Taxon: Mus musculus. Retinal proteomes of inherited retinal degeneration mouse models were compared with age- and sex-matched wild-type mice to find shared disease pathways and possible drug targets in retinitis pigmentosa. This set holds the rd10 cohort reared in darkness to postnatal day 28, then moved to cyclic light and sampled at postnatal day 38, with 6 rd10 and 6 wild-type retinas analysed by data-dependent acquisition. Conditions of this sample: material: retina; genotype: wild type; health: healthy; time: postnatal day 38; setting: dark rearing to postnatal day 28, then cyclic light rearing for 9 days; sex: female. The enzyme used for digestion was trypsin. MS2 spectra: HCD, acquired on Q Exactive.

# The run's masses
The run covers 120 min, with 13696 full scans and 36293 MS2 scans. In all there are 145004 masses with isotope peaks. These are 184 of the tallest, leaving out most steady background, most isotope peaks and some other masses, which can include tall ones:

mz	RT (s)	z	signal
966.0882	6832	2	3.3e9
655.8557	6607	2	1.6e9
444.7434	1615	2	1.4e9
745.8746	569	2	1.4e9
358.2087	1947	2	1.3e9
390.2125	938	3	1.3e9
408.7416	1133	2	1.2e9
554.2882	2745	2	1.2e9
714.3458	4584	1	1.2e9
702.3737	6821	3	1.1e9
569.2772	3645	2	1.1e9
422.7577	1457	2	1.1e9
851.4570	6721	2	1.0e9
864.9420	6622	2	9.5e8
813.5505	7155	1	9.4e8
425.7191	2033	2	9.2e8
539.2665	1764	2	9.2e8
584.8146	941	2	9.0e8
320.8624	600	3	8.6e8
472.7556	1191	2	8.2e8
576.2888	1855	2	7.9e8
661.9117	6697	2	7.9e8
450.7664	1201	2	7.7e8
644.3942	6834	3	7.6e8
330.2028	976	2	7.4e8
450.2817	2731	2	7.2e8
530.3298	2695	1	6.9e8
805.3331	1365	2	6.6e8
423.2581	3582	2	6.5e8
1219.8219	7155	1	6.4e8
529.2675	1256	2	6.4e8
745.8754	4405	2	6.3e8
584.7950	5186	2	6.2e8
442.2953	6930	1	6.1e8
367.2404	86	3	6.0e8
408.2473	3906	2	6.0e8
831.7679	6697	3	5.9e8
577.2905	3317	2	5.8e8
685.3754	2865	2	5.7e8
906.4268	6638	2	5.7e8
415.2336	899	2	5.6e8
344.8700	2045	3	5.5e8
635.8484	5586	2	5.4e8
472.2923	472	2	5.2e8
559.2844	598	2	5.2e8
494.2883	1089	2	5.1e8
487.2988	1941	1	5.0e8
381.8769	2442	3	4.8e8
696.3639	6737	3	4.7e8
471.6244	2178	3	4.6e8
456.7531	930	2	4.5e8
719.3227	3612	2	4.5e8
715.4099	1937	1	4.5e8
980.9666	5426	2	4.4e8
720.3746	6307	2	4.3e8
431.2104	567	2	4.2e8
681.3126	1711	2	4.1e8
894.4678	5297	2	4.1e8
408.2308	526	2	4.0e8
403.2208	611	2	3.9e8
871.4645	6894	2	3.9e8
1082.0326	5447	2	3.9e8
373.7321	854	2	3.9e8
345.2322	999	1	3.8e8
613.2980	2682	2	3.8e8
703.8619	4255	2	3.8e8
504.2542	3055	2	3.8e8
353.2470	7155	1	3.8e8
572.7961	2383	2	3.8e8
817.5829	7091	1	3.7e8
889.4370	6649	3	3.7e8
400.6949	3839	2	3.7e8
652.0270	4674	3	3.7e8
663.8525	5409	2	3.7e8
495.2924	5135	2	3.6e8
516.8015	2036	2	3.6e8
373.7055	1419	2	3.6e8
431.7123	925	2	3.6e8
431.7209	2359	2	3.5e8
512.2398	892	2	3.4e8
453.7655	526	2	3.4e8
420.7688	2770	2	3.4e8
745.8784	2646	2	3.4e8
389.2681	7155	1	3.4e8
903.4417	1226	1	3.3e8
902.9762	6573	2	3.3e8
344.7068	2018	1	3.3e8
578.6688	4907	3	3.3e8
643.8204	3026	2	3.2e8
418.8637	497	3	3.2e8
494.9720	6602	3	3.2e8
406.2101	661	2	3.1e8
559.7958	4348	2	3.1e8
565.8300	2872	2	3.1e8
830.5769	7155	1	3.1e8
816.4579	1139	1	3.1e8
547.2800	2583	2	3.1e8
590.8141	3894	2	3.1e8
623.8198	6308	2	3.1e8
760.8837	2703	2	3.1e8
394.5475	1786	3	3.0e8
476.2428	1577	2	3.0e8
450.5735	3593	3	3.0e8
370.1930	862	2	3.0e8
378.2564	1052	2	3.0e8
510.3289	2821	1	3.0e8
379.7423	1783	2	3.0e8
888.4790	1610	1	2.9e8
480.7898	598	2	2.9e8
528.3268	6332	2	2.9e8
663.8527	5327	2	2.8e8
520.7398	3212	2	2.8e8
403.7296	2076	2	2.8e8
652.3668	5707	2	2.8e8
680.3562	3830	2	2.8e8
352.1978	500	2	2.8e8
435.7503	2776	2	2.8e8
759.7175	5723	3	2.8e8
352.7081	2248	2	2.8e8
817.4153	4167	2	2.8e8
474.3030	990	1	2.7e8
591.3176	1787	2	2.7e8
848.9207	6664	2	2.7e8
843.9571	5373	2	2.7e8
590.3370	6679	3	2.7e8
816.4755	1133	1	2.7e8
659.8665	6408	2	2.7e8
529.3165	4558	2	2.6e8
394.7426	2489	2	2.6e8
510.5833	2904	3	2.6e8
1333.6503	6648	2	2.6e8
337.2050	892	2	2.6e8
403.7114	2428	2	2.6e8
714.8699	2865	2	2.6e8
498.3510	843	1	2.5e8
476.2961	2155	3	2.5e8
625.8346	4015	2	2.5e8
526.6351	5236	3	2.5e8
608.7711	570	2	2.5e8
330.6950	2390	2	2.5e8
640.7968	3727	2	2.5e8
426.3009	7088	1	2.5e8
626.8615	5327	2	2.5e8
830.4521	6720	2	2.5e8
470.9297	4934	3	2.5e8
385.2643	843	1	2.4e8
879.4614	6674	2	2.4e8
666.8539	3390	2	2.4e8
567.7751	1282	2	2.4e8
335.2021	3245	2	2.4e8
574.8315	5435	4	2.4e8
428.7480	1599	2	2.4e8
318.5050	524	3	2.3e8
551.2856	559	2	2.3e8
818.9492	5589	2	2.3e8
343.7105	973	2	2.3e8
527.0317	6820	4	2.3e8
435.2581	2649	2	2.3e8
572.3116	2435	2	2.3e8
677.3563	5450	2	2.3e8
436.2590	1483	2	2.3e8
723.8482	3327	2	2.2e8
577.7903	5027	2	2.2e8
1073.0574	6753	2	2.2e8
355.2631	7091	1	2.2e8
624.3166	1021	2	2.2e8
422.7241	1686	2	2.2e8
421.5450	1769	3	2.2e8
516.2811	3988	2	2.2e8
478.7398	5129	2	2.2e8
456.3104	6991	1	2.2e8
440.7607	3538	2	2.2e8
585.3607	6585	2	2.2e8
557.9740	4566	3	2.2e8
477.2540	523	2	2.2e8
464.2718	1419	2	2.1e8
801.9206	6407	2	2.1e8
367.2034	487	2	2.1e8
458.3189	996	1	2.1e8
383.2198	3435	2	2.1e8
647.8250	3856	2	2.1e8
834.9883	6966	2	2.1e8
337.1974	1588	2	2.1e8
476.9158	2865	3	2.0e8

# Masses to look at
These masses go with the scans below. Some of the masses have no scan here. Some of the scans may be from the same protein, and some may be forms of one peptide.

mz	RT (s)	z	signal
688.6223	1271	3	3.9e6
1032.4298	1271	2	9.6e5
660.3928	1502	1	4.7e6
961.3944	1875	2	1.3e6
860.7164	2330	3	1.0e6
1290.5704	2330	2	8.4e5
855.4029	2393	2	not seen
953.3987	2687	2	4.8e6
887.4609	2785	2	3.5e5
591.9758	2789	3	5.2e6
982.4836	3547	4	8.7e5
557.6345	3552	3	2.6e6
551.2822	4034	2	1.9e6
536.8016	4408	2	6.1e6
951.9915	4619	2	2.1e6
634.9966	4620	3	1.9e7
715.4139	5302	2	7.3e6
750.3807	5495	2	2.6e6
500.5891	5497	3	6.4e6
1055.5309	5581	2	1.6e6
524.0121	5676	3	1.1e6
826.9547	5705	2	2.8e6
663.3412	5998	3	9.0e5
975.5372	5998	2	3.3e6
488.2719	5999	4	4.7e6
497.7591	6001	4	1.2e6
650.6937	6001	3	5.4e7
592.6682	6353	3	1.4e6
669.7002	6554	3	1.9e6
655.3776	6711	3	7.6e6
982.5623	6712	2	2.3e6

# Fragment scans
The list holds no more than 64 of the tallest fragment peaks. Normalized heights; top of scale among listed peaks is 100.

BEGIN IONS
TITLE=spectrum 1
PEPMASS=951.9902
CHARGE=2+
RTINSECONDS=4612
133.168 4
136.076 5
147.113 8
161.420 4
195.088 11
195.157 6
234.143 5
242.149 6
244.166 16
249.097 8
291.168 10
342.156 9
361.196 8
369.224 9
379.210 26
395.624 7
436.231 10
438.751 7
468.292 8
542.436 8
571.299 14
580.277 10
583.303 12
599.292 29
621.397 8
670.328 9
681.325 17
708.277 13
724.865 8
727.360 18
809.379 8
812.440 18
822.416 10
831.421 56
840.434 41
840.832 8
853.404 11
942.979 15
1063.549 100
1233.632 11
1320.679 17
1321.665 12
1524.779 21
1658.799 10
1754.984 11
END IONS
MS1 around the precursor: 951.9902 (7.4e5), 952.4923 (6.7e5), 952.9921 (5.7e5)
Likeliest peptide: IQHGFSGIPITATGTMGSK
Assignment confidence: high
Protein: Inosine-5'-monophosphate dehydrogenase 1 (Impdh1, P50096)
Assigned peaks:
147.113 → y1
234.143 → y2
291.168 → y3
580.277 → y6
681.325 → y7
853.404 → y9
1063.549 → y11
1233.632 → y13
1320.679 → y14
1524.779 → y16
831.421 → y17++
242.149 → b2
379.210 → b3
436.231 → b4
583.303 → b5
670.328 → b6
727.360 → b7
840.434 → b8
361.196 → b3-H2O
822.416 → b8-H2O
812.440 → a8
942.979 → p-H2O++
195.088 → int. HG
342.156 → int. HGF

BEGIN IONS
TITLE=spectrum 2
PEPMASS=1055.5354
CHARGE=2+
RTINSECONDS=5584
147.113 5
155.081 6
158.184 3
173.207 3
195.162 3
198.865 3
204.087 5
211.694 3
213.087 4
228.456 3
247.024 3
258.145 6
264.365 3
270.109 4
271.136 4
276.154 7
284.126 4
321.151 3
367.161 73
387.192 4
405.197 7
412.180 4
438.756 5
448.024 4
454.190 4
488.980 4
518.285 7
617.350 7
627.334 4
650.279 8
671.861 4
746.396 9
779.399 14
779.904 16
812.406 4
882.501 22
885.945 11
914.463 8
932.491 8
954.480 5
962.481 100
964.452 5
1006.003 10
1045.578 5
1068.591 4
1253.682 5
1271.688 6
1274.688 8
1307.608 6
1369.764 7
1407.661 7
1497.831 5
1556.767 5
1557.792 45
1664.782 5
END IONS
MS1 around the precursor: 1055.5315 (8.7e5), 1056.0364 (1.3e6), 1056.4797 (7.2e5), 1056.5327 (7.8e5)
Likeliest peptide: VSPGPDPGEQTLSVEVLEEK
Assignment confidence: high
Protein: Cyclic nucleotide-gated channel beta-1 (Cngb1, E1AZ71)
Assigned peaks:
147.113 → y1
276.154 → y2
405.197 → y3
518.285 → y4
617.350 → y5
746.396 → y6
932.491 → y8
1045.578 → y9
1274.688 → y11
1557.792 → y14
779.399 → y14++
962.481 → y18++
1006.003 → y19++
964.452 → b10
258.145 → y2-H2O
387.192 → y3-H2O
155.081 → int. PG
213.087 → int. PD
270.109 → int. GPD
284.126 → int. PGE
367.161 → int. PGPD
412.180 → int. PGEQ
779.904 → y14++ isotope

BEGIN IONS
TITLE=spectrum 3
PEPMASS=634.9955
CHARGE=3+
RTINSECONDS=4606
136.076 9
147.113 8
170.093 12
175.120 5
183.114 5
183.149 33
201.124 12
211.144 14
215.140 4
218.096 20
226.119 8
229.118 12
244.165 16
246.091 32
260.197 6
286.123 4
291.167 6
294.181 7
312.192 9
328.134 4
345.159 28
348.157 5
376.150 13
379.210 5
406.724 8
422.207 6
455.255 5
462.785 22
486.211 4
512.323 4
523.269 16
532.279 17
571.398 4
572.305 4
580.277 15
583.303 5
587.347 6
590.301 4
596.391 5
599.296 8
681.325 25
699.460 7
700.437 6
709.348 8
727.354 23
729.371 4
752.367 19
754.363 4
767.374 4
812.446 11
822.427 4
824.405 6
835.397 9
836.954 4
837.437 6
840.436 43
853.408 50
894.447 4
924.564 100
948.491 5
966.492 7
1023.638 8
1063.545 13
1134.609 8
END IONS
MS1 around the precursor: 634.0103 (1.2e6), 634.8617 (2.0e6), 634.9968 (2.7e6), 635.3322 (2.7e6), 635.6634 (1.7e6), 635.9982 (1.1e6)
The same neutral mass as scan 1, at another charge and at about the same time. Shared peaks include scan 1's b7, b8, y1, y3, y6, y7, y9 and y11.
Likeliest peptide: IQHGFSGIPITATGTMGSK
Assignment confidence: high
Protein: Inosine-5'-monophosphate dehydrogenase 1 (Impdh1, P50096)
Assigned peaks:
147.113 → y1
291.167 → y3
422.207 → y4
580.277 → y6
681.325 → y7
752.367 → y8
853.408 → y9
966.492 → y10
1063.545 → y11
532.279 → y11++
379.210 → b3
583.303 → b5
727.354 → b7
840.436 → b8
835.397 → y9-H2O
948.491 → y10-H2O
523.269 → y11-H2O++
709.348 → b7-H2O
822.427 → b8-H2O
812.446 → a8
294.181 → int. PIT-H2O
312.192 → int. PIT
Probable second peptide in the scan: NMVPQQALVIR, charge 2, m/z 634.86; its peaks: y1 175.120, b2 246.091, b3 345.159, y5 571.398, y8 924.564, y9 1023.638

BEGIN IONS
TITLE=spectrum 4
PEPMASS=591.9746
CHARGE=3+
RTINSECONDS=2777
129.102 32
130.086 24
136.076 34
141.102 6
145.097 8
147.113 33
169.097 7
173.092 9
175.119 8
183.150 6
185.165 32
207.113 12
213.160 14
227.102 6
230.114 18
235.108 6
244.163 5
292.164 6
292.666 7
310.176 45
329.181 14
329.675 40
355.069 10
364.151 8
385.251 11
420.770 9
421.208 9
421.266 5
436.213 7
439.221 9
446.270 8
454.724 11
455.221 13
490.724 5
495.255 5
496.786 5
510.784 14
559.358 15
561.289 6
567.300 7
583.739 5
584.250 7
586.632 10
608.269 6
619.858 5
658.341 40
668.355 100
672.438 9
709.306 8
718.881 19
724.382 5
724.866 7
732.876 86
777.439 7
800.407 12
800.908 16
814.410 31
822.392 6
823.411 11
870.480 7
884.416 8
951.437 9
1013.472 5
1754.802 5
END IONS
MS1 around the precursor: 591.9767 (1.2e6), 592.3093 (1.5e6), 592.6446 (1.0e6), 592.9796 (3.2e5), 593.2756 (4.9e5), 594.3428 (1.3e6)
Likeliest peptide: RSPSRPLPEVTDEYK
Assignment confidence: high
Protein: Lupus La protein homolog (Ssb, P32067)
Assigned peaks:
147.113 → y1
310.176 → y2
439.221 → y3
292.666 → b5++
510.784 → b9++
668.355 → b12++
732.876 → b13++
814.410 → b14++
129.102 → y1-H2O
130.086 → y1-NH3
292.164 → y2-H2O
421.208 → y3-H2O
800.407 → y14-H2O++
567.300 → b5-NH3
777.439 → b7-NH3
227.102 → int. PE
136.076 → imm Y
800.908 → y14-H2O++ isotope

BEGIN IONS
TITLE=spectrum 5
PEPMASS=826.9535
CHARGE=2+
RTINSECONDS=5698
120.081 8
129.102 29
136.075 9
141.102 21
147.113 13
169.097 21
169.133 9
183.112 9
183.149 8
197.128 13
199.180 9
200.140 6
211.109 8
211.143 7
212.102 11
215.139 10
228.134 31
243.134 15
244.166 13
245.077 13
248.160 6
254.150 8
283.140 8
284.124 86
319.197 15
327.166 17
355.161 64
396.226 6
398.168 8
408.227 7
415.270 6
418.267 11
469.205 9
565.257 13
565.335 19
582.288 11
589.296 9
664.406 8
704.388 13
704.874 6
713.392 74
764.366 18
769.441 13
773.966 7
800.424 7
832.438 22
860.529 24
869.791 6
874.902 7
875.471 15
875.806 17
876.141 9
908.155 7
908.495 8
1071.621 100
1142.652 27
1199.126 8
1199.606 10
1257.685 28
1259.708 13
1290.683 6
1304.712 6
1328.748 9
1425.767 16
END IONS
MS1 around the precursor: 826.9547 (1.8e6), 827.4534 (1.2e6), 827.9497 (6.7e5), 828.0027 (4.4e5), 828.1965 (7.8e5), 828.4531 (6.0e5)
Likeliest peptide: LNPADAPNPVVFVATK
Assignment confidence: high
Protein: Metastasis-associated protein MTA2 (Mta2, Q9R190)
Assigned peaks:
147.113 → y1
248.160 → y2
319.197 → y3
418.267 → y4
565.335 → y5
664.406 → y6
860.529 → y8
1071.621 → y10
1142.652 → y11
1257.685 → y12
1425.767 → y14
713.392 → y14++
228.134 → b2
396.226 → b4
582.288 → b6
129.102 → y1-H2O
704.388 → y14-H2O++
704.874 → y14-NH3++
211.109 → b2-NH3
565.257 → b6-NH3
200.140 → a2
141.102 → int. PA-CO
169.097 → int. PA
169.133 → int. PV-CO
197.128 → int. PV
212.102 → int. NP
283.140 → int. NPA
284.124 → int. PAD
355.161 → int. PADA
398.168 → int. NPAD
408.227 → int. PNPV
120.081 → imm F

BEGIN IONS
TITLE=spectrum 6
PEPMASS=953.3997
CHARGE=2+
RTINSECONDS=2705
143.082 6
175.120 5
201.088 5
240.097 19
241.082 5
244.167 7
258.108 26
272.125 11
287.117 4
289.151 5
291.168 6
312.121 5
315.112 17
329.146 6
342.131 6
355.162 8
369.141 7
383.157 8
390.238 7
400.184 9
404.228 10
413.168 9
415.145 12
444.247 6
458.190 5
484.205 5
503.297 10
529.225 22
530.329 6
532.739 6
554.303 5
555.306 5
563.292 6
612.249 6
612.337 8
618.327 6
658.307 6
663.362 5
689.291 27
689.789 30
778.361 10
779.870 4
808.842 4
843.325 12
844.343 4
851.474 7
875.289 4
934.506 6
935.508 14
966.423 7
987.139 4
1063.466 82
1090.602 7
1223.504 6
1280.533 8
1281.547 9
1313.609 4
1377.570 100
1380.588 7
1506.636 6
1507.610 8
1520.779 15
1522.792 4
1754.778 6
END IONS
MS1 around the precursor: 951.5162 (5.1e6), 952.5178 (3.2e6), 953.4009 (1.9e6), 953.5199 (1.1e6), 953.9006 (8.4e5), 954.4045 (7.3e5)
Likeliest peptide: AAEQEPGC[Carbamidomethyl]PGMC[Carbamidomethyl]DVQTR
Assignment confidence: high
Protein: a variant or close relative of Cyclic nucleotide-gated channel beta-1 (Cngb1, E1AZ71)
Assigned peaks:
175.120 → y1
404.228 → y3
503.297 → y4
618.327 → y5
778.361 → y6
966.423 → y8
1063.466 → y9
1223.504 → y10
612.249 → y10++
1280.533 → y11
1377.570 → y12
689.291 → y12++
1506.636 → y13
143.082 → b2
272.125 → b3
400.184 → b4
529.225 → b5
843.325 → b8
808.842 → y14-H2O++
383.157 → b4-NH3
201.088 → int. AE
240.097 → int. EQ-H2O
258.108 → int. EQ
315.112 → int. PGC[Carbamidomethyl]
329.146 → int. AEQ
355.162 → int. QEP
458.190 → int. AEQE
484.205 → int. EQEP
689.789 → y12++ isotope
1281.547 → y11 isotope

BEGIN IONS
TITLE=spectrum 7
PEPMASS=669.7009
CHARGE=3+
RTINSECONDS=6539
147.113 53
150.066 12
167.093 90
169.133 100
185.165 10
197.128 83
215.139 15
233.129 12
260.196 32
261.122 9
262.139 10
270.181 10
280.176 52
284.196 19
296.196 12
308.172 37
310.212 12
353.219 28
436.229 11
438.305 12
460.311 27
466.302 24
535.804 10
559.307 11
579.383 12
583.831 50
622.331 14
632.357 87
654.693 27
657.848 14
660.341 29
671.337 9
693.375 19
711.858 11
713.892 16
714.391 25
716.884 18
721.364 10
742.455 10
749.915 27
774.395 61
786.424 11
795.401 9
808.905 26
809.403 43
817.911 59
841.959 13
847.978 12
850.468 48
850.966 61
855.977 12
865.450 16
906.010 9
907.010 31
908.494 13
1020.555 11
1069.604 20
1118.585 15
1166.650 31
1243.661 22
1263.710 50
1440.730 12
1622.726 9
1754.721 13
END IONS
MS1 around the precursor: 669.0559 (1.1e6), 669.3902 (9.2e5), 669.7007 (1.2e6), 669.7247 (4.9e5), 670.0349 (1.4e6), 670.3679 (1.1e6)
Likeliest peptide: H[Carbamidomethyl]LQLAIRGDEELDSLIK
Assignment confidence: medium
Other candidates: [Carbamidomethyl]-HLQLAIRGDEELDSLIK [very low]
Protein: Histone H2A.Z (H2az1, P0C0S6) (or a close relative)
Assigned peaks, taking the likeliest candidate:
147.113 → y1
260.196 → y2
460.311 → y4
786.424 → y14++
850.468 → y15++
907.010 → y16++
308.172 → b2
436.229 → b3
660.341 → b11++
716.884 → b12++
774.395 → b13++
817.911 → b14++
841.959 → y15-NH3++
808.905 → b14-H2O++
809.403 → b14-NH3++
865.450 → b15-H2O++
167.093 → a1
280.176 → a2
850.966 → y15++ isotope

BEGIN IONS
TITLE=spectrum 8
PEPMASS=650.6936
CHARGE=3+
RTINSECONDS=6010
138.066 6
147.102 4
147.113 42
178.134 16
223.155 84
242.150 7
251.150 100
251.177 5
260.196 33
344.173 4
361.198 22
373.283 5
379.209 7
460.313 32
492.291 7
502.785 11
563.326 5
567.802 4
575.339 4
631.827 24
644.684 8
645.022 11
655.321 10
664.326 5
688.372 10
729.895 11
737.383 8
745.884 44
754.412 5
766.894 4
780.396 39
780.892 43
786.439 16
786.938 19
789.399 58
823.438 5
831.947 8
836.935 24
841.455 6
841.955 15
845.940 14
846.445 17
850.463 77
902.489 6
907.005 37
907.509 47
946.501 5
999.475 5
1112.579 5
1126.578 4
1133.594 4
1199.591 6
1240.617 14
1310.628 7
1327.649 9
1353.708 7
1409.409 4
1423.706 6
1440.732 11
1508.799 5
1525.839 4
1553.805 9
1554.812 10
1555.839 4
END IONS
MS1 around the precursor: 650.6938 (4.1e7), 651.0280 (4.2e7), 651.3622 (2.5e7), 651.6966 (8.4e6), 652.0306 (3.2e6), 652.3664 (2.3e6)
Likeliest peptide: HLQLAIRGDEELDSLIK
Assignment confidence: high
Protein: Histone H2A.Z (H2az1, P0C0S6) (or a close relative)
Assigned peaks:
147.113 → y1
260.196 → y2
373.283 → y3
460.313 → y4
575.339 → y5
946.501 → y8
729.895 → y13++
786.439 → y14++
850.463 → y15++
907.005 → y16++
251.150 → b2
379.209 → b3
492.291 → b4
563.326 → b5
502.785 → b9++
631.827 → b11++
688.372 → b12++
745.884 → b13++
789.399 → b14++
845.940 → b15++
902.489 → b16++
841.455 → y15-H2O++
841.955 → y15-NH3++
361.198 → b3-H2O
780.396 → b14-H2O++
780.892 → b14-NH3++
836.935 → b15-H2O++
223.155 → a2
644.684 → p-H2O+++
645.022 → p-NH3+++
242.150 → int. LQ
786.938 → y14++ isotope
846.445 → b15++ isotope
907.509 → y16++ isotope

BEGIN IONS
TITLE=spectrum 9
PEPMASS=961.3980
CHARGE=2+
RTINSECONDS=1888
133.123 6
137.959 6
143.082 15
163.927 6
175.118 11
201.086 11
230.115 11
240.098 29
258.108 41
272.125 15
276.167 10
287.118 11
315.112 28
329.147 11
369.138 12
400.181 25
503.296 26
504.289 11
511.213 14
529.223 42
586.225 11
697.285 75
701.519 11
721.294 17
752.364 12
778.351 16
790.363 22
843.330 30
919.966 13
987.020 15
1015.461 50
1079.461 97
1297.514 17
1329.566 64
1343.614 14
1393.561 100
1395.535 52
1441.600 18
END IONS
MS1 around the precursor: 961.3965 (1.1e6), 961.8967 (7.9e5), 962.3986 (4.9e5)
Compared with scan 6, this peptide measures about 16.00 Da heavier. Shared peaks include scan 6's b2, b3, b4, b5, b8, y1, y4 and y6. Moved by the same mass, divided by the ion's charge: scan 6's y9 to 1079.461, y12 to 1393.561, y12++ to 697.285.
Likeliest peptide: AAEQEPGC[Carbamidomethyl]PGM[Oxidation]C[Carbamidomethyl]DVQTR
Assignment confidence: high
Protein: a variant or close relative of Cyclic nucleotide-gated channel beta-1 (Cngb1, E1AZ71)
Assigned peaks:
175.118 → y1
276.167 → y2
503.296 → y4
778.351 → y6
1079.461 → y9
1393.561 → y12
697.285 → y12++
143.082 → b2
272.125 → b3
400.181 → b4
529.223 → b5
843.330 → b8
1015.461 → y9-CH4SO
1329.566 → y12-CH4SO
511.213 → b5-H2O
201.086 → int. AE
230.115 → int. QT
240.098 → int. EQ-H2O
258.108 → int. EQ
315.112 → int. PGC[Carbamidomethyl]
329.147 → int. AEQ

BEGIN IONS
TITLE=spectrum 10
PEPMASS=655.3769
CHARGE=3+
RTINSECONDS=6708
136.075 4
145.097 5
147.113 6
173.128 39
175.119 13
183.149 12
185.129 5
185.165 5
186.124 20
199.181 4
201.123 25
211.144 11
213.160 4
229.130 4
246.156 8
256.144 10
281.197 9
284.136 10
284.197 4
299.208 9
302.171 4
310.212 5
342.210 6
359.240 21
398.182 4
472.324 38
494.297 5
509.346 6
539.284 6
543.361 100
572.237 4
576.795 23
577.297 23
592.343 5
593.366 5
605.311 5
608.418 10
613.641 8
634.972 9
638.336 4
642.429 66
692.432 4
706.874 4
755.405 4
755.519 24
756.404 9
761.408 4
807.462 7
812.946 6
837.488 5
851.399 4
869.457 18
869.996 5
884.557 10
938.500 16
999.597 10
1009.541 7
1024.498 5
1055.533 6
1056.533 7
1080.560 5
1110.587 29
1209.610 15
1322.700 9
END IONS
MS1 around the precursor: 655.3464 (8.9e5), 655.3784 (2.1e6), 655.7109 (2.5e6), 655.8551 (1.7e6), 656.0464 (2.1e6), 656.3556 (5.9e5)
Likeliest peptide: GKLPIVNDQDELVAIIAR
Assignment confidence: fairly high
Protein: Inosine-5'-monophosphate dehydrogenase 1 (Impdh1, P50096)
Assigned peaks:
175.119 → y1
246.156 → y2
359.240 → y3
472.324 → y4
543.361 → y5
642.429 → y6
755.519 → y7
884.557 → y8
186.124 → b2
299.208 → b3
509.346 → b5
608.418 → b6
837.488 → b8
1080.560 → b10
1209.610 → b11
605.311 → b11++
1322.700 → b12
229.130 → y2-NH3
342.210 → y3-NH3
281.197 → b3-H2O
183.149 → int. LP-CO
185.129 → int. AI
185.165 → int. IV-CO
211.144 → int. LP
213.160 → int. IV
284.197 → int. LVA
310.212 → int. PIV
539.284 → int. PIVND

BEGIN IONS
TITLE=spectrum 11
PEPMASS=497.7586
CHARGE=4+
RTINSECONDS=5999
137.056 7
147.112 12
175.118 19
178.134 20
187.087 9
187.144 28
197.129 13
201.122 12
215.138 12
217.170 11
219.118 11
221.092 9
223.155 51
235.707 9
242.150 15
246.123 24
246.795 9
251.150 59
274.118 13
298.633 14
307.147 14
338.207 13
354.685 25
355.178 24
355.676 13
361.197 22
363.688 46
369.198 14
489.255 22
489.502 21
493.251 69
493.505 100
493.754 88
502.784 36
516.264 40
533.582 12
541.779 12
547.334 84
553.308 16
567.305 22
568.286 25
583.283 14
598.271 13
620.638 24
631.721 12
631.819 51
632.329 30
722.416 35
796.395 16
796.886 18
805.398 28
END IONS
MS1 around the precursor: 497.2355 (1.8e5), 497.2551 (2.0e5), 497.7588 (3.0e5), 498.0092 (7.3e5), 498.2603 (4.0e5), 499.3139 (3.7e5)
Compared with scan 8, this peptide measures about 37.95 Da heavier. The peaks in common include that scan's b2, b9++ and y1.
Likeliest peptide: HLQLAIRGDEELDSLIK plus a calcium ion in place of two protons (+37.947 Da), site not determined
Assignment confidence: fairly high
Protein: Histone H2A.Z (H2az1, P0C0S6) (or a close relative)
Assigned peaks:
147.112 → y1
187.144 → y3++
307.147 → y5++
363.688 → y6++
251.150 → b2
502.784 → b9++
567.305 → b10++
298.633 → y5-NH3++
354.685 → y6-H2O++
355.178 → y6-NH3++
796.395 → y14-H2O++
796.886 → y14-NH3++
361.197 → b3-H2O
223.155 → a2
493.251 → p-H2O++++
493.505 → p-NH3++++
201.122 → int. SL
242.150 → int. LQ
493.754 → p-NH3++++ isotope

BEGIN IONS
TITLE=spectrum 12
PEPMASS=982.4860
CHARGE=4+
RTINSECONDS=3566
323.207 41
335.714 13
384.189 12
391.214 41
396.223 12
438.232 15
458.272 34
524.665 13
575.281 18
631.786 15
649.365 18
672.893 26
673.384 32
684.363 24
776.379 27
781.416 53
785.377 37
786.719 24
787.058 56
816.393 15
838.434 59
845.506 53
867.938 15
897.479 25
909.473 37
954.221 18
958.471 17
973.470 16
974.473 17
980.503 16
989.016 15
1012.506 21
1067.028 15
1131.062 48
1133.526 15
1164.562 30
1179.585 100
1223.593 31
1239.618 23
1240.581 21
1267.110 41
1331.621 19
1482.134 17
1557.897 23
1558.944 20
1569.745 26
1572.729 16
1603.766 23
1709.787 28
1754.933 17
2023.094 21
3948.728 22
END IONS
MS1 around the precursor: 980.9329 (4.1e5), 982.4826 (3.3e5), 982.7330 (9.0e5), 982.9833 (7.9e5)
Likeliest peptide: DPPKPPGPPEPSAQSSPPPASAKPEESTGEAAGPPEPSVR
Assignment confidence: fairly high
Protein: Cyclic nucleotide-gated channel beta-1 (Cngb1, E1AZ71)
Assigned peaks:
458.272 → y4
684.363 → y6
781.416 → y7
391.214 → y7++
838.434 → y8
909.473 → y9
980.503 → y10
1709.787 → y17
1179.585 → y24++
786.719 → y24+++
438.232 → b4
1012.506 → b10
1569.745 → b16
785.377 → b16++
575.281 → y12-NH3++
323.207 → int. PPK
787.058 → y24+++ isotope

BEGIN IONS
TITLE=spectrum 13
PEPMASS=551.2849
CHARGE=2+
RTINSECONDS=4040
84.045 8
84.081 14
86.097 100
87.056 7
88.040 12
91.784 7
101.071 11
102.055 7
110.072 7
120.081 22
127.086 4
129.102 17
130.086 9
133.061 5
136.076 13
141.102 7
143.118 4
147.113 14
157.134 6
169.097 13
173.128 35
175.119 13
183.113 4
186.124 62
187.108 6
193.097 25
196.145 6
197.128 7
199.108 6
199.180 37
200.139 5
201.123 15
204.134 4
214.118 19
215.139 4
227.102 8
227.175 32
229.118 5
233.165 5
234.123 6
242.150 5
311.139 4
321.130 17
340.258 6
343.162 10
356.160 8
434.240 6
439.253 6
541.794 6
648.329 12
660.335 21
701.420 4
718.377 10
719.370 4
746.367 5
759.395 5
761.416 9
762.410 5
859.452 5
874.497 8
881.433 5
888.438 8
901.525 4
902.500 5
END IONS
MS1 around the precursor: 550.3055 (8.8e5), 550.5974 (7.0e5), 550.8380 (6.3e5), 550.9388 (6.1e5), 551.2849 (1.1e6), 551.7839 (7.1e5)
Likeliest peptide: NVEVPEWTK
Assignment confidence: high
Protein: AP-3 complex subunit beta-2 (Ap3b2, Q9JME5)
Assigned peaks:
147.113 → y1
434.240 → y3
660.335 → y5
888.438 → y7
214.118 → b2
343.162 → b3
129.102 → y1-H2O
130.086 → y1-NH3
87.056 → a1
186.124 → a2
84.045 → imm E-H2O
84.081 → imm K-NH3
102.055 → imm E
Probable second peptide in the scan: LLIIGNSSVGK, charge 2, m/z 550.84; its peaks: y2 204.134, b2 227.175, b3 340.258, y7 648.329, y8 761.416, y9 874.497

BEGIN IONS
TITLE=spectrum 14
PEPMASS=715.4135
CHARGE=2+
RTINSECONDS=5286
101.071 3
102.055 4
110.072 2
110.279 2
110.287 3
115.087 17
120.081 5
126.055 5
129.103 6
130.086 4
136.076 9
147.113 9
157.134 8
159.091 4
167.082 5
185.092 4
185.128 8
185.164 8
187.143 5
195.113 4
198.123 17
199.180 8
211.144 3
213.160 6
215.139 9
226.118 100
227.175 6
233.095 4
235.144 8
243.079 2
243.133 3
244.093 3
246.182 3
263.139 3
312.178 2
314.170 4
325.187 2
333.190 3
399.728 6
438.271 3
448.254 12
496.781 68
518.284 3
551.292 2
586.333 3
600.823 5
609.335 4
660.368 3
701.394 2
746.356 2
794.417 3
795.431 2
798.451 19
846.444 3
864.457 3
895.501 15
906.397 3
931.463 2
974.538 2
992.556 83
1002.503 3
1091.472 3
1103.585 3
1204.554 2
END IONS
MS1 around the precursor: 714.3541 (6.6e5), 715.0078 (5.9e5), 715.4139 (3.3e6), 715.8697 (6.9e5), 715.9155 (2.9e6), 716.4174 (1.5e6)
Likeliest peptide: VLPQPPPPSLAWK
Assignment confidence: high
Protein: Cyclic nucleotide-gated channel beta-1 (Cngb1, E1AZ71)
Assigned peaks:
147.113 → y1
333.190 → y2
701.394 → y6
798.451 → y7
399.728 → y7++
895.501 → y8
448.254 → y8++
992.556 → y9
496.781 → y9++
609.335 → y11++
213.160 → b2
438.271 → b4
129.103 → y1-H2O
130.086 → y1-NH3
586.333 → y5-H2O
974.538 → y9-H2O
1103.585 → y10-NH3
600.823 → y11-NH3++
185.164 → a2
157.134 → int. LA-CO
167.082 → int. PS-H2O
185.092 → int. PS
185.128 → int. LA
195.113 → int. PP
198.123 → int. PQ-CO
211.144 → int. LP
226.118 → int. PQ
101.071 → imm Q
159.091 → imm W

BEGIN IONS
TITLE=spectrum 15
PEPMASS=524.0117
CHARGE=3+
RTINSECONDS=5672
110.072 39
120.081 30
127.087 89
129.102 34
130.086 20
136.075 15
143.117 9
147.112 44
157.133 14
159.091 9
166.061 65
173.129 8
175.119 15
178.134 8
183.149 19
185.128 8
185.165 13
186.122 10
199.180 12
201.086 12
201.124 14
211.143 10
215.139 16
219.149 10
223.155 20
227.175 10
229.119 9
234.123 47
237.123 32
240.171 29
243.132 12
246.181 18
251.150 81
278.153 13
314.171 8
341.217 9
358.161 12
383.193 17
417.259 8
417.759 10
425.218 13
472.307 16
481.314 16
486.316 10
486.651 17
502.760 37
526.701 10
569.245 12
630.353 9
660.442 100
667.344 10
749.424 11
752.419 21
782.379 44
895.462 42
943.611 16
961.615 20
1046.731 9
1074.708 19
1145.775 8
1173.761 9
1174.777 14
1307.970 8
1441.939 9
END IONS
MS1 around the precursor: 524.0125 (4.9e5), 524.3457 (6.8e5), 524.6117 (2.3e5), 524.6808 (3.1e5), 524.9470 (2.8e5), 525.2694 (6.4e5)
Likeliest peptide: IHPLVRLPLATIVK
Assignment confidence: low
Protein: Metastasis-associated protein MTA2 (Mta2, Q9R190), if the peptide is right
Assigned peaks:
147.112 → y1
246.181 → y2
660.442 → y12++
486.316 → y13+++
251.150 → b2
129.102 → y1-H2O
130.086 → y1-NH3
223.155 → a2
110.072 → imm H
486.651 → y13+++ isotope

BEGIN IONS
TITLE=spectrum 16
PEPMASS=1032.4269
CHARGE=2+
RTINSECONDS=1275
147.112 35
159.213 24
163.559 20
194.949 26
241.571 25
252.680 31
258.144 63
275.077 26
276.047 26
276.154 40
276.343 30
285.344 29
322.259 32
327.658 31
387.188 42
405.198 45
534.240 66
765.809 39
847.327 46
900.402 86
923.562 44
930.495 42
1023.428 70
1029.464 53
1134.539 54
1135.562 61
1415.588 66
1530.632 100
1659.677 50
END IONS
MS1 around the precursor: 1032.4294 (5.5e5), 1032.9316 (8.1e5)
Likeliest peptide: IQEEREDEQEEDEEEK
Assignment confidence: high
Protein: Cyclic nucleotide-gated channel beta-1 (Cngb1, E1AZ71)
Assigned peaks:
147.112 → y1
276.154 → y2
405.198 → y3
534.240 → y4
847.327 → y13++
900.402 → b7
1029.464 → b8
1415.588 → b11
1530.632 → b12
765.809 → b12++
1659.677 → b13
258.144 → y2-H2O
387.188 → y3-H2O
1023.428 → p-H2O++

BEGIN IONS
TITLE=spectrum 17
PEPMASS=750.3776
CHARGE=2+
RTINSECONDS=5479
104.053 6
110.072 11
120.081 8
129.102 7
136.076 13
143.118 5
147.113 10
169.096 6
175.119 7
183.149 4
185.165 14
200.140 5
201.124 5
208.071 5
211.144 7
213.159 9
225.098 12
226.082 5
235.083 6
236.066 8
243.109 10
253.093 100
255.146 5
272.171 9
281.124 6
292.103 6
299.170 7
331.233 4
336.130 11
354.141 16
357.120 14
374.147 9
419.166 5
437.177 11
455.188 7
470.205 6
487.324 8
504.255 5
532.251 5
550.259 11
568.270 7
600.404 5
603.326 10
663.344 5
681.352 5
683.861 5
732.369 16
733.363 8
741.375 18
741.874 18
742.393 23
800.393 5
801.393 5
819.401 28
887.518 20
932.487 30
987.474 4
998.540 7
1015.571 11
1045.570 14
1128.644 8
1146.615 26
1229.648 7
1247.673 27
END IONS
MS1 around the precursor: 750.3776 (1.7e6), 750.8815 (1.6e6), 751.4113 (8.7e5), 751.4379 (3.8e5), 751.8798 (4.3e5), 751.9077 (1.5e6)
Likeliest peptide: DHTTLLSEVMTPR
Assignment confidence: high
Protein: Inosine-5'-monophosphate dehydrogenase 1 (Impdh1, P50096)
Assigned peaks:
175.119 → y1
272.171 → y2
504.255 → y4
603.326 → y5
732.369 → y6
819.401 → y7
932.487 → y8
1045.570 → y9
1146.615 → y10
1247.673 → y11
253.093 → b2
354.141 → b3
455.188 → b4
568.270 → b5
681.352 → b6
255.146 → y2-NH3
801.393 → y7-H2O
1229.648 → y11-H2O
683.861 → y12-H2O++
235.083 → b2-H2O
336.130 → b3-H2O
437.177 → b4-H2O
550.259 → b5-H2O
663.344 → b6-H2O
225.098 → a2
741.375 → p-H2O++
201.124 → int. LS
104.053 → imm M
110.072 → imm H
741.874 → p-H2O++ isotope

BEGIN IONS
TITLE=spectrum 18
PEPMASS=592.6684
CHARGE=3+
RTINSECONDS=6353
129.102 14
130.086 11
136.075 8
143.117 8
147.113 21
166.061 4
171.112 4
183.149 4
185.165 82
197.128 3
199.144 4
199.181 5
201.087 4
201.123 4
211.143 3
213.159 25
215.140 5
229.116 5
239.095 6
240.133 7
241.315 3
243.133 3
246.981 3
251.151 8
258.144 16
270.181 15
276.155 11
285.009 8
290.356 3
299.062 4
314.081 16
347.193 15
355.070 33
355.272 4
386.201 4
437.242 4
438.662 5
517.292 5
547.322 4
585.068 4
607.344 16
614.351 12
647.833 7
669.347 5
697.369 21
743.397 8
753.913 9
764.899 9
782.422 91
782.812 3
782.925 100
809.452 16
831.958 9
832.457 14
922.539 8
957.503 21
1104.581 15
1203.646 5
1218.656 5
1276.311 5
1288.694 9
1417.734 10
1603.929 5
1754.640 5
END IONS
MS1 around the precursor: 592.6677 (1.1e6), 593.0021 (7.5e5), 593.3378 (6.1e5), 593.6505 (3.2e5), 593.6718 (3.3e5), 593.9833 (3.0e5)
Likeliest peptide: LVGIVTSRDIDFLAEK
Assignment confidence: high
Protein: Inosine-5'-monophosphate dehydrogenase 1 (Impdh1, P50096)
Assigned peaks:
147.113 → y1
276.155 → y2
347.193 → y3
607.344 → y5
647.833 → y11++
697.369 → y12++
753.913 → y13++
782.422 → y14++
831.958 → y15++
213.159 → b2
270.181 → b3
129.102 → y1-H2O
130.086 → y1-NH3
258.144 → y2-H2O
185.165 → a2
143.117 → int. GI-CO
171.112 → int. GI
201.087 → int. AE
201.123 → int. VT
229.116 → int. DI
782.925 → y14++ isotope
832.457 → y15++ isotope
Probable second peptide in the scan: EIRPALELLEPIEQK, charge 3, m/z 593.34; its peaks: b2 243.133, y5 614.351, y6 743.397, b7 809.452, b8 922.539

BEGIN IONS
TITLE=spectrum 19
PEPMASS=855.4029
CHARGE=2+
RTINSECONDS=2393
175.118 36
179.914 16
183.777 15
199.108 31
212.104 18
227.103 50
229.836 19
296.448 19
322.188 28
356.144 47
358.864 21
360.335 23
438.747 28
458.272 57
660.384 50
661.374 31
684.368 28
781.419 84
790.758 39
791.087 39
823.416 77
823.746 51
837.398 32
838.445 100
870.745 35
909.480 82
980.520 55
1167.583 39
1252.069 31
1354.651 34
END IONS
Against scan 12, the neutral mass is about 2217.12 Da lighter. Recurring here: that scan's y4, y6, y7, y8, y9 and y10.
Likeliest peptide: PEESTGEAAGPPEPSVR
Assignment confidence: high
Protein: Cyclic nucleotide-gated channel beta-1 (Cngb1, E1AZ71)
Assigned peaks:
175.118 → y1
458.272 → y4
684.368 → y6
781.419 → y7
838.445 → y8
909.480 → y9
980.520 → y10
1354.651 → y14
227.103 → b2
356.144 → b3
199.108 → a2

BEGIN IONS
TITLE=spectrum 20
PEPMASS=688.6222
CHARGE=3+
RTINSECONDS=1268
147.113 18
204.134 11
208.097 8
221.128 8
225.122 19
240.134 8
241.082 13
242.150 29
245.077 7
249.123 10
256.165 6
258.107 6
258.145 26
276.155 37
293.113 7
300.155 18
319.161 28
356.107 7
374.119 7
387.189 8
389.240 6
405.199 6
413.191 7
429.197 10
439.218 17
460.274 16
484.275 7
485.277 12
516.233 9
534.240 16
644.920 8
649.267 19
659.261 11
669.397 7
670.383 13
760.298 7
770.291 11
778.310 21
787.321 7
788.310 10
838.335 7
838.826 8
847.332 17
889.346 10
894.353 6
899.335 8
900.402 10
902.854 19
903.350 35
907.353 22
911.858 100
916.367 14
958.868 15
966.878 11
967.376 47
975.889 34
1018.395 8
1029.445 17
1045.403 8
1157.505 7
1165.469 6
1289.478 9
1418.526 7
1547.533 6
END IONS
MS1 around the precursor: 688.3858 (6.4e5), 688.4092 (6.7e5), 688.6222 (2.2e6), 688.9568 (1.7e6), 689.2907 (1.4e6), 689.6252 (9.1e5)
Same neutral mass as scan 16, at another charge and at about the same time. The peaks in common include scan 16's b7, b8, y1, y2, y3, y4 and y13++.
Likeliest peptide: IQEEREDEQEEDEEEK
Assignment confidence: high
Protein: Cyclic nucleotide-gated channel beta-1 (Cngb1, E1AZ71)
Assigned peaks:
147.113 → y1
276.155 → y2
405.199 → y3
534.240 → y4
649.267 → y5
778.310 → y6
907.353 → y7
847.332 → y13++
911.858 → y14++
975.889 → y15++
242.150 → b2
900.402 → b7
1029.445 → b8
1157.505 → b9
258.145 → y2-H2O
387.189 → y3-H2O
516.233 → y4-H2O
760.298 → y6-H2O
889.346 → y7-H2O
838.335 → y13-H2O++
838.826 → y13-NH3++
902.854 → y14-H2O++
903.350 → y14-NH3++
966.878 → y15-H2O++
967.376 → y15-NH3++
225.122 → b2-NH3
245.077 → int. ED
258.107 → int. QE
356.107 → int. EDE-H2O
374.119 → int. EDE

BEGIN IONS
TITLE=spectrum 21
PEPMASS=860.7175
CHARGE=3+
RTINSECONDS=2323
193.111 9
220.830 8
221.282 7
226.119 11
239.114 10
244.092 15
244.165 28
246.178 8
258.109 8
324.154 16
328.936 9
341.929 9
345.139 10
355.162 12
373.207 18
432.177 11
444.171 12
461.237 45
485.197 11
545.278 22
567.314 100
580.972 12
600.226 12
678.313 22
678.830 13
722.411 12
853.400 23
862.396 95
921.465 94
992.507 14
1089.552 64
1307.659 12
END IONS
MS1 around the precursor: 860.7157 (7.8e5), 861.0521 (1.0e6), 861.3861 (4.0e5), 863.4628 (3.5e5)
Likeliest peptide: SSQEAGGEEGSGATDQPAPQEPPEPK
Assignment confidence: fairly high
Protein: Cyclic nucleotide-gated channel beta-1 (Cngb1, E1AZ71)
Assigned peaks:
244.165 → y2
373.207 → y3
567.314 → y5
921.465 → y8
461.237 → y8++
992.507 → y9
1089.552 → y10
545.278 → y10++
853.400 → y17++
432.177 → b4
485.197 → b5-H2O
600.226 → b7-NH3
226.119 → int. QP
244.092 → int. DQ
258.109 → int. QE
324.154 → int. EPP
345.139 → int. SQE
355.162 → int. PQE

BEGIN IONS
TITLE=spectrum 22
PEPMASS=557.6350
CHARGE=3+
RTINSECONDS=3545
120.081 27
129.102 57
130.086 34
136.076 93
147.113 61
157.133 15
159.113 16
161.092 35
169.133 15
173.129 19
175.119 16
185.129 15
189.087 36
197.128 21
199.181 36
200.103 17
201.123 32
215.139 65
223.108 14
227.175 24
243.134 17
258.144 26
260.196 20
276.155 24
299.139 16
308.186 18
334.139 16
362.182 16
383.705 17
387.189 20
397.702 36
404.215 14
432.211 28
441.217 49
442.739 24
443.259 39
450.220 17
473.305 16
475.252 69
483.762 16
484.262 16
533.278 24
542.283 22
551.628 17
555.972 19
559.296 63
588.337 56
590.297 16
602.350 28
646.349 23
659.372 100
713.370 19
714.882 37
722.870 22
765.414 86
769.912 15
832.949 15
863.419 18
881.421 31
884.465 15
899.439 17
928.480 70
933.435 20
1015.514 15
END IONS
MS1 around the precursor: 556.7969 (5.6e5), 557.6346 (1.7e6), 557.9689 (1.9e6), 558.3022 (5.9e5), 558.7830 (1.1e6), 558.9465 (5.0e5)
Likeliest peptide: ELHRFESIAIAQEK
Assignment confidence: high
Protein: Transmembrane protein 65 (Tmem65, Q4VAE3)
Assigned peaks:
147.113 → y1
276.155 → y2
404.215 → y3
475.252 → y4
588.337 → y5
659.372 → y6
646.349 → y11++
714.882 → y12++
243.134 → b2
899.439 → b7
450.220 → b7++
542.283 → b9++
129.102 → y1-H2O
130.086 → y1-NH3
258.144 → y2-H2O
387.189 → y3-NH3
559.296 → y10-H2O++
362.182 → b3-H2O
397.702 → b6-H2O++
881.421 → b7-H2O
441.217 → b7-H2O++
533.278 → b9-H2O++
215.139 → a2
551.628 → p-H2O+++
157.133 → int. IA-CO
173.129 → int. SI-CO
185.129 → int. IA
200.103 → int. AQ
201.123 → int. SI
120.081 → imm F

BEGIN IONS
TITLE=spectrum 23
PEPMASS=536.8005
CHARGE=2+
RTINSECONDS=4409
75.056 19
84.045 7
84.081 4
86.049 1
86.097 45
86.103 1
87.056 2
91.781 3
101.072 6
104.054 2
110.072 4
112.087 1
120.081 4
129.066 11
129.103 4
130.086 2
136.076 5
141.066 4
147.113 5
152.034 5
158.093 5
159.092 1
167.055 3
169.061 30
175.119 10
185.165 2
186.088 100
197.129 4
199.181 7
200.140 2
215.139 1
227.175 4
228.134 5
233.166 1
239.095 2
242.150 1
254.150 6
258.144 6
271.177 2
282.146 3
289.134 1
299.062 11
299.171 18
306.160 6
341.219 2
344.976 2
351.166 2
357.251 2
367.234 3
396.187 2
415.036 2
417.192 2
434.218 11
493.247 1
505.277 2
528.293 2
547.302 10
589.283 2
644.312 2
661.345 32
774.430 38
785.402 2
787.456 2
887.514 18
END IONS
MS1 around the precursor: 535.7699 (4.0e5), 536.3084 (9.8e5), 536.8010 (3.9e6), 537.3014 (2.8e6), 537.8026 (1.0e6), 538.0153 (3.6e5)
Likeliest peptide: GQILNIQMR
Assignment confidence: high
Protein: Lupus La protein homolog (Ssb, P32067)
Assigned peaks:
175.119 → y1
306.160 → y2
434.218 → y3
547.302 → y4
661.345 → y5
774.430 → y6
887.514 → y7
186.088 → b2
299.171 → b3
289.134 → y2-NH3
417.192 → y3-NH3
169.061 → b2-NH3
282.146 → b3-NH3
158.093 → a2
271.177 → a3
199.181 → int. IL-CO
200.140 → int. LN-CO
227.175 → int. IL
228.134 → int. LN
242.150 → int. QI
341.219 → int. ILN
84.045 → imm Q-NH3
86.097 → imm L/I
87.056 → imm N
101.072 → imm Q
104.054 → imm M
112.087 → imm R-NH3

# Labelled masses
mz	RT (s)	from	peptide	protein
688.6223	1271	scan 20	IQEEREDEQEEDEEEK	Cngb1
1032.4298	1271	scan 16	IQEEREDEQEEDEEEK	Cngb1
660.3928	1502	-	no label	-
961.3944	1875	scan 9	AAEQEPGC[Carbamidomethyl]PGM[Oxidation]C[Carbamidomethyl]DVQTR	a variant or close relative of Cngb1
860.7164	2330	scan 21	SSQEAGGEEGSGATDQPAPQEPPEPK	Cngb1
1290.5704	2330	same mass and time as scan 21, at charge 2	SSQEAGGEEGSGATDQPAPQEPPEPK	Cngb1
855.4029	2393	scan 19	PEESTGEAAGPPEPSVR	Cngb1
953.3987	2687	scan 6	AAEQEPGC[Carbamidomethyl]PGMC[Carbamidomethyl]DVQTR	a variant or close relative of Cngb1
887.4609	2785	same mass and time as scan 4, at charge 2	RSPSRPLPEVTDEYK	Ssb
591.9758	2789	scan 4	RSPSRPLPEVTDEYK	Ssb
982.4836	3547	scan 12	DPPKPPGPPEPSAQSSPPPASAKPEESTGEAAGPPEPSVR	Cngb1
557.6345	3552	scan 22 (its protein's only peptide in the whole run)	ELHRFESIAIAQEK	Tmem65 (rests on one peptide)
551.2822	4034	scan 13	NVEVPEWTK	Ap3b2
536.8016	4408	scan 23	GQILNIQMR	Ssb
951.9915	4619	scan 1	IQHGFSGIPITATGTMGSK	Impdh1
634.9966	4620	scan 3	IQHGFSGIPITATGTMGSK	Impdh1
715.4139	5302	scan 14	VLPQPPPPSLAWK	Cngb1
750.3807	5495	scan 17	DHTTLLSEVMTPR	Impdh1
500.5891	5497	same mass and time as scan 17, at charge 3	DHTTLLSEVMTPR	Impdh1
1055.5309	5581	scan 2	VSPGPDPGEQTLSVEVLEEK	Cngb1
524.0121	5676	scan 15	IHPLVRLPLATIVK (uncertain)	Mta2, if the peptide is right
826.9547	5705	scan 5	LNPADAPNPVVFVATK	Mta2
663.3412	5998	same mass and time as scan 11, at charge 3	HLQLAIRGDEELDSLIK with a calcium ion in place of two protons (+37.947 Da) (unlocalised)	H2az1 (or a close relative)
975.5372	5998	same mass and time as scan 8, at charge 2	HLQLAIRGDEELDSLIK	H2az1 (or a close relative)
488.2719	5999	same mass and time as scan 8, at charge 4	HLQLAIRGDEELDSLIK	H2az1 (or a close relative)
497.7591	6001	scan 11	HLQLAIRGDEELDSLIK + a calcium ion in place of two protons (+37.947 Da) (site open)	H2az1 (or a close relative)
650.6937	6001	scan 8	HLQLAIRGDEELDSLIK	H2az1 (or a close relative)
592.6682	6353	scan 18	LVGIVTSRDIDFLAEK	Impdh1
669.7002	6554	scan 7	H[Carbamidomethyl]LQLAIRGDEELDSLIK (site uncertain)	H2az1 (or a close relative)
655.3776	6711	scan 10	GKLPIVNDQDELVAIIAR	Impdh1
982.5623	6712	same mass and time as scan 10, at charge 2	GKLPIVNDQDELVAIIAR	Impdh1

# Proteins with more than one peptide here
- Scans 1, 3, 10, 17 and 18: 4 peptides of Inosine-5'-monophosphate dehydrogenase 1 (Impdh1, P50096). These scans cover residues 135-182 and 207-224 of its 514 residues.
- Scans 2, 6, 9, 12, 14, 16, 19, 20 and 21: 7 peptides of Cyclic nucleotide-gated channel beta-1 (Cngb1, E1AZ71) or of its close relatives.
- Scans 4 and 23: 2 peptides of Lupus La protein homolog (Ssb, P32067). These scans cover residues 91-105 and 135-143 of its 415 residues.